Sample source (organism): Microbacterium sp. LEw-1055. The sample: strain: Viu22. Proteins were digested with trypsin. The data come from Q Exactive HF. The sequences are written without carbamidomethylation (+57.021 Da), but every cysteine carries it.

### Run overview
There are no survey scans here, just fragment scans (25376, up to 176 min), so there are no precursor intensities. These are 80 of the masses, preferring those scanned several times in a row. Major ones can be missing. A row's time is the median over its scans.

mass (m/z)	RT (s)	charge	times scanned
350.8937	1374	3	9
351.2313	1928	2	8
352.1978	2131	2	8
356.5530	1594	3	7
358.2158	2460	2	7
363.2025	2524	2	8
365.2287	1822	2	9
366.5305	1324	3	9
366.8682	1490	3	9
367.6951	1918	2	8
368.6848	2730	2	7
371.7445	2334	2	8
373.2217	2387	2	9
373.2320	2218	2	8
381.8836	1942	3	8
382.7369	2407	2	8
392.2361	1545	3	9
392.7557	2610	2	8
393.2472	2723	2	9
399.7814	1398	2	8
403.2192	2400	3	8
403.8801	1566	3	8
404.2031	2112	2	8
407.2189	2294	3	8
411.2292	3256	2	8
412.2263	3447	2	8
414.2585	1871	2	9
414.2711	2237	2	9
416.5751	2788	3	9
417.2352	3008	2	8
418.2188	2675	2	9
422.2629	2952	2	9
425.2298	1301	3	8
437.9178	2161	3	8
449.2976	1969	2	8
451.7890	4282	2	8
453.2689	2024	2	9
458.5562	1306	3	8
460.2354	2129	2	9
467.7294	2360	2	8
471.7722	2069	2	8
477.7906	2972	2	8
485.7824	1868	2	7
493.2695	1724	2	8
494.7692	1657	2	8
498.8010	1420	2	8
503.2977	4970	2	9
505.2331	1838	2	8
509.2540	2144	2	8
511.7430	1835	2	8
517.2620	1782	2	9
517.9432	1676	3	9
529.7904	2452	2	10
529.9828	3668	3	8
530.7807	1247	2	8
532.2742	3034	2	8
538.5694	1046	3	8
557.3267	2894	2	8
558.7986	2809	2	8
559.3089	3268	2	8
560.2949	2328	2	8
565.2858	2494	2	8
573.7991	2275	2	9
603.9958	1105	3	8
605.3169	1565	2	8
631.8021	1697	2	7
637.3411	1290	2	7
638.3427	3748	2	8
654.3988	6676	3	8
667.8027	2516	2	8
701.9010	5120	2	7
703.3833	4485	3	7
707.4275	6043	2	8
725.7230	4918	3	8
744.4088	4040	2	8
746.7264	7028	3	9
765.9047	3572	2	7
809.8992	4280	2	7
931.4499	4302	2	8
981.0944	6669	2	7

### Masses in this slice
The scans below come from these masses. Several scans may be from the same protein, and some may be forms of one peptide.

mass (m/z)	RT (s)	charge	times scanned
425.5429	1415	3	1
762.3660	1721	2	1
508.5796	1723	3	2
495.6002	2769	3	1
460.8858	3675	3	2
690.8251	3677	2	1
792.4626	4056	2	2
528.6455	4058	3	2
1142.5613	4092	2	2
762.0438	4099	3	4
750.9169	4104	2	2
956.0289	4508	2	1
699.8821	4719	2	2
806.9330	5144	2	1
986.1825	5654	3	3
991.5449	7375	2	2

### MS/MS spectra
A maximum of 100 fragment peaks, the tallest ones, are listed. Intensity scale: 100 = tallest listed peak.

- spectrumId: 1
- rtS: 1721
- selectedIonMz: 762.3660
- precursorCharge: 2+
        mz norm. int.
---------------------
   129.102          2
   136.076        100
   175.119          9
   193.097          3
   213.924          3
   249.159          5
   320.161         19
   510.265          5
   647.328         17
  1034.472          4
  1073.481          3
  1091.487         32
Suggested sequence: VGYIGGTNDHATYR 90%
Peak labels:
- Imm-Y, 136.076
- y10, 1091.487
- b3, 320.161
- y5, 647.328
- y1, 175.119
- y4, 510.265
- y9, 1034.472
- y10-H2O, 1073.481
- a2, 129.102

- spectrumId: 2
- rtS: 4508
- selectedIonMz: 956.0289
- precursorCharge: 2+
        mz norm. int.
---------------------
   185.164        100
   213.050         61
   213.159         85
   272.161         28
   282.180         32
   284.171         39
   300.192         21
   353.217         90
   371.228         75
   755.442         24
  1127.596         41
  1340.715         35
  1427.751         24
Suggested sequence: VISALSGGVDSAVSTALVHK 90%
From: a variant or close relative of GMP synthase [glutamine-hydrolyzing] (guaA, A0A2T7WHU6, Microbacterium testaceum)
Peak labels:
- a2, 185.164
- b4-H2O, 353.217
- b2, 213.159
- b4, 371.228
- y11, 1127.596
- y2, 284.171
- y14, 1340.715
- b3-H2O, 282.180
- ISA internal, 272.161
- y7, 755.442
- y15, 1427.751
- b3, 300.192

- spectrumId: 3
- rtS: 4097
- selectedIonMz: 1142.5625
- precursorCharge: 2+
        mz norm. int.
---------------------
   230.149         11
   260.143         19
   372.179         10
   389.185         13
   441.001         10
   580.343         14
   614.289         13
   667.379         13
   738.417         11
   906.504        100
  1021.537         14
Suggested sequence: MKELEELNFEDPAASGFTKK 90%
Peak labels:
- y9, 906.504
- b2, 260.143
- y5, 580.343
- y10, 1021.537
- b3, 389.185
- y6, 667.379
- b5-NH3, 614.289
- TK internal, 230.149
- y7, 738.417
- ELE internal, 372.179

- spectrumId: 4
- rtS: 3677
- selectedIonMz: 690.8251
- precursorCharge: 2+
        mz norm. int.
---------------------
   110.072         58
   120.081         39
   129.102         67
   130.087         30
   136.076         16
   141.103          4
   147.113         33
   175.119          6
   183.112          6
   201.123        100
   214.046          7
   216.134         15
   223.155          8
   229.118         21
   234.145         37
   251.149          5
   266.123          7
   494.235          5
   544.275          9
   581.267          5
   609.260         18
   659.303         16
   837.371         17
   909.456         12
Suggested sequence: DLDGAHIDYFSK 99%
Peak labels:
- a2, 201.123
- y1-H2O, 129.102
- Imm-H, 110.072
- Imm-F, 120.081
- y2, 234.145
- y1, 147.113
- y1-NH3, 130.087
- b2, 229.118
- b6, 609.260
- b8, 837.371
- Imm-Y, 136.076
- y5, 659.303
- y2-H2O, 216.134
- y4, 544.275
- HI-CO internal, 223.155
- GAH internal, 266.123
- a6, 581.267
- HI internal, 251.149

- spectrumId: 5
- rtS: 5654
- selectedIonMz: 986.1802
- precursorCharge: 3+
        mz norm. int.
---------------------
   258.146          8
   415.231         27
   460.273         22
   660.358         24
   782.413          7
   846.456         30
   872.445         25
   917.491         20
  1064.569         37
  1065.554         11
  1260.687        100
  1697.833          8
Suggested sequence: KAGTTVSHTAADGSAVELPVFASVAEAIEK 60%
Peak labels:
- y12, 1260.687
- y10, 1064.569
- y8, 846.456
- PVFA internal, 415.231
- y6, 660.358
- y4, 460.273
- y9, 917.491
- y2-H2O, 258.146
- b8, 782.413

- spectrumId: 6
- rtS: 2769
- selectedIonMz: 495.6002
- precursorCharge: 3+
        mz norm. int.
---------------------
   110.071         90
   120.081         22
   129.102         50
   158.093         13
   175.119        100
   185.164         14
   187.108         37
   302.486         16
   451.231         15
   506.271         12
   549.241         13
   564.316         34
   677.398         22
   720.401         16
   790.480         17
Suggested sequence: KGENHEILLFER 90%
Peak labels:
- y1, 175.119
- Imm-H, 110.071
- y4, 564.316
- y5, 677.398
- Imm-F, 120.081
- y6, 790.480
- y3, 451.231
- y1-NH3, 158.093
- b5-NH3, 549.241

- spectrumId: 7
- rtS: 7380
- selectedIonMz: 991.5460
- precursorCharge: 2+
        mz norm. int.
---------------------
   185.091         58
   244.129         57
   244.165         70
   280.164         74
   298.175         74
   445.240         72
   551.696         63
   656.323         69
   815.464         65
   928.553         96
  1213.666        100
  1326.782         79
Suggested sequence: SGVDPSLIDAVLVATVSNPK 90%
Peak labels:
- y12, 1213.666
- y9, 928.553
- y13, 1326.782
- PSL internal, 298.175
- PSL-H2O internal, 280.164
- y4, 445.240
- y2, 244.165
- b7, 656.323
- y8, 815.464
- PS internal, 185.091
- b3, 244.129

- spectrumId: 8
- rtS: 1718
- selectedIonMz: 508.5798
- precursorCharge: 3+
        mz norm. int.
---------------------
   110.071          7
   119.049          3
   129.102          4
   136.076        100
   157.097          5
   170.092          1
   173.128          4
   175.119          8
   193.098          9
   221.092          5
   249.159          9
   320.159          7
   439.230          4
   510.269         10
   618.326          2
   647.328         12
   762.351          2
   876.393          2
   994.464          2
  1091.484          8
The same neutral mass as scan 1, in a different charge state and at about the same time. The peaks in common include that scan's b3, y1, y4, y5 and y10.
Suggested sequence: VGYIGGTNDHATYR 99%
Peak labels:
- Imm-Y, 136.076
- y5, 647.328
- y4, 510.269
- GY-CO internal, 193.098
- y1, 175.119
- y10, 1091.484
- Imm-H, 110.071
- b3, 320.159
- b2, 157.097
- GY internal, 221.092
- y3, 439.230
- a2, 129.102
- y7, 876.393
- y6, 762.351

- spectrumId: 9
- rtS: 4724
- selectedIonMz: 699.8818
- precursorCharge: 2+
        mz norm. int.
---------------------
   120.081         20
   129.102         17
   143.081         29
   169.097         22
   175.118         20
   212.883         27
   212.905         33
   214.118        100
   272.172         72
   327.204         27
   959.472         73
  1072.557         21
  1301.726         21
Suggested sequence: AAALLSELTAGEPR 90%
Peak labels:
- b3, 214.118
- y9, 959.472
- y2, 272.172
- b2, 143.081
- b4, 327.204
- y10, 1072.557
- y1, 175.118

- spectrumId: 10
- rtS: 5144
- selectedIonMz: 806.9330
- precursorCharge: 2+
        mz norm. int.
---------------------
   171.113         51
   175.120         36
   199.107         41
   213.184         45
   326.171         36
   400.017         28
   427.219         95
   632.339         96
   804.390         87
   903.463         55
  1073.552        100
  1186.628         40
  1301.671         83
Suggested sequence: TPIDLGLVGDVGETAR 99%
Peak labels:
- y11, 1073.552
- y6, 632.339
- b4, 427.219
- y8, 804.390
- y13, 1301.671
- y9, 903.463
- a2, 171.113
- b2, 199.107
- y12, 1186.628
- PID internal, 326.171
- y1, 175.120

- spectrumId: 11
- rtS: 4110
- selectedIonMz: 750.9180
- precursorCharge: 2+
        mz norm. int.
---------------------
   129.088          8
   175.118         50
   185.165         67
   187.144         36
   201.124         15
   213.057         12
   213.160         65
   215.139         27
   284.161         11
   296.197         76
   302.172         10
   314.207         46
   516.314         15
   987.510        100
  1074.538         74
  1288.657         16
Suggested sequence: IVTISPTSADEIVR 90%
Peak labels:
- y9, 987.510
- b3-H2O, 296.197
- y10, 1074.538
- a2, 185.165
- b2, 213.160
- y1, 175.118
- b3, 314.207
- TI-CO internal, 187.144
- TI internal, 215.139
- y12, 1288.657
- y4, 516.314
- VT internal, 201.124
- TIS-H2O internal, 284.161
- TIS internal, 302.172

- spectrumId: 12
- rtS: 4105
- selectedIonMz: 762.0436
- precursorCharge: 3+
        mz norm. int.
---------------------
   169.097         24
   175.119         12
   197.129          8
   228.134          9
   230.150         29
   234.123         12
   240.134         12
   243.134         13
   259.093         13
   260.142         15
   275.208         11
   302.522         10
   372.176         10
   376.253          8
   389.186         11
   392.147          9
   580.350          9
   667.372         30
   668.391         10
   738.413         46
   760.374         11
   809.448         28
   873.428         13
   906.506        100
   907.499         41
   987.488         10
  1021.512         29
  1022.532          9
The same neutral mass as scan 3, in a different charge state and at about the same time. Shared peaks include scan 3's b2, b3, y5, y6, y7 and y9.
Suggested sequence: MKELEELNFEDPAASGFTKK 99%
Peak labels:
- y9, 906.506
- y7, 738.413
- y6, 667.372
- TK internal, 230.150
- y10, 1021.512
- y8, 809.448
- PA internal, 169.097
- b2, 260.142
- EE internal, 259.093
- b7, 873.428
- EL internal, 243.134
- PAA internal, 240.134
- y2, 275.208
- b3, 389.186
- ELE internal, 372.176
- b8, 987.488
- FED internal, 392.147
- LN internal, 228.134
- y5, 580.350
- y3, 376.253

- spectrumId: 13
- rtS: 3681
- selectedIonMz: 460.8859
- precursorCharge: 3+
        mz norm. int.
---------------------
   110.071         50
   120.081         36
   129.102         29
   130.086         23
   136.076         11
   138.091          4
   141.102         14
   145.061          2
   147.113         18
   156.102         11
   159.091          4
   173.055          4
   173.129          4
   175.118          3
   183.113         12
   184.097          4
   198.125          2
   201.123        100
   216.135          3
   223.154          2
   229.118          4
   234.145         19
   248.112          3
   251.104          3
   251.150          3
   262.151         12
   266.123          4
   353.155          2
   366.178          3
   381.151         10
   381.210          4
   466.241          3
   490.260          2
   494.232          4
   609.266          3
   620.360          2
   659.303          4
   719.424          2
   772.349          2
Same neutral mass as scan 4, at another charge and at about the same time. Recurring here: that scan's b2, b6, y1, y2 and y5.
Suggested sequence: DLDGAHIDYFSK 98%
Peak labels:
- a2, 201.123
- Imm-H, 110.071
- Imm-F, 120.081
- y1-H2O, 129.102
- y1-NH3, 130.086
- y2, 234.145
- y1, 147.113
- Imm-Y, 136.076
- DGAH internal, 381.151
- GAH internal, 266.123
- DG internal, 173.055
- b2, 229.118
- y5, 659.303
- y3, 381.210
- y2-H2O, 216.135
- b6, 609.266
- HID internal, 366.178
- HI internal, 251.150
- HI-CO internal, 223.154
- DG-CO internal, 145.061

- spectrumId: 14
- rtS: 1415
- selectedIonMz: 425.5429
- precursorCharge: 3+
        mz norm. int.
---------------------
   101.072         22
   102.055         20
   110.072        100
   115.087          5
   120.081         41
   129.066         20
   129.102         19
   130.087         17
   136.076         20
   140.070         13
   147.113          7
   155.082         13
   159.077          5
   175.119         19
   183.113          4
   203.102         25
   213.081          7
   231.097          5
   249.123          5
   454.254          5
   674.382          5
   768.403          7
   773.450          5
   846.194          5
Suggested sequence: TEFESQVAHAR 90%
Peak labels:
- Imm-H, 110.072
- Imm-F, 120.081
- a2, 203.102
- Imm-Q, 101.072
- Imm-E, 102.055
- y1, 175.119
- y7, 768.403
- b2, 231.097
- y4, 454.254

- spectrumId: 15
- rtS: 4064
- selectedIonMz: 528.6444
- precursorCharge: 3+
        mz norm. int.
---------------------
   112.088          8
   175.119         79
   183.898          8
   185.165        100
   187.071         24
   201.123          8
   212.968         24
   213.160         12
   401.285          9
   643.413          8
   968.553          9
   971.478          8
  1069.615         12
Suggested sequence: IVGEVTADRLEILR 90%
From: GMP synthase [glutamine-hydrolyzing] (guaA, A0A2T7WHU6, Microbacterium testaceum)
Peak labels:
- a2, 185.165
- y1, 175.119
- GE internal, 187.071
- y9-NH3, 1069.615
- b2, 213.160
- y3, 401.285
- y8-NH3, 968.553
- Imm-R-NH3, 112.088
- VT internal, 201.123
- y5, 643.413

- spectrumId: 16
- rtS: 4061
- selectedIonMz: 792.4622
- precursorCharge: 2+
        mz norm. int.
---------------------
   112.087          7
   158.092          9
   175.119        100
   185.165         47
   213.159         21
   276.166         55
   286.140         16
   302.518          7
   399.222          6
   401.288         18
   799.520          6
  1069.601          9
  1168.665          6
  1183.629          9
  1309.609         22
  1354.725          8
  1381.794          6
Same neutral mass as scan 15, in a different charge state and at about the same time. The peaks in common include scan 15's b2, y1 and y3.
Suggested sequence: IVGEVTADRLEILR 90%
From: GMP synthase [glutamine-hydrolyzing] (guaA, A0A2T7WHU6, Microbacterium testaceum)
Peak labels:
- y1, 175.119
- a2, 185.165
- b2, 213.159
- y3, 401.288
- VGE internal, 286.140
- b11, 1183.629
- y9-NH3, 1069.601
- y1-NH3, 158.092
- y12-NH3, 1354.725
- Imm-R-NH3, 112.087
- y6, 799.520
- b4, 399.222
- y10-NH3, 1168.665

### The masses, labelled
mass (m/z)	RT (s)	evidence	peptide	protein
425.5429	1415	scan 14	TEFESQVAHAR	-
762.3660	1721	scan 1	VGYIGGTNDHATYR	-
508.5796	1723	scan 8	VGYIGGTNDHATYR	-
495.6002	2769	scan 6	KGENHEILLFER	-
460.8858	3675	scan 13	DLDGAHIDYFSK	-
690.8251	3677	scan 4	DLDGAHIDYFSK	-
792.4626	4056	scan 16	IVGEVTADRLEILR	guaA
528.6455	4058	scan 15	IVGEVTADRLEILR	guaA
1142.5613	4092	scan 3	MKELEELNFEDPAASGFTKK	-
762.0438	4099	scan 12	MKELEELNFEDPAASGFTKK	-
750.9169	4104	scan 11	IVTISPTSADEIVR	-
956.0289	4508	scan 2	VISALSGGVDSAVSTALVHK	a variant or close relative of guaA
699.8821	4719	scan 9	AAALLSELTAGEPR	-
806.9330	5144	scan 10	TPIDLGLVGDVGETAR	-
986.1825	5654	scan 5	KAGTTVSHTAADGSAVELPVFASVAEAIEK (uncertain)	-
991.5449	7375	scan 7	SGVDPSLIDAVLVATVSNPK	-

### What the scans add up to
- Scans 2, 15 and 16: 2 peptides of GMP synthase [glutamine-hydrolyzing] (guaA, A0A2T7WHU6, Microbacterium testaceum) or of its close relatives.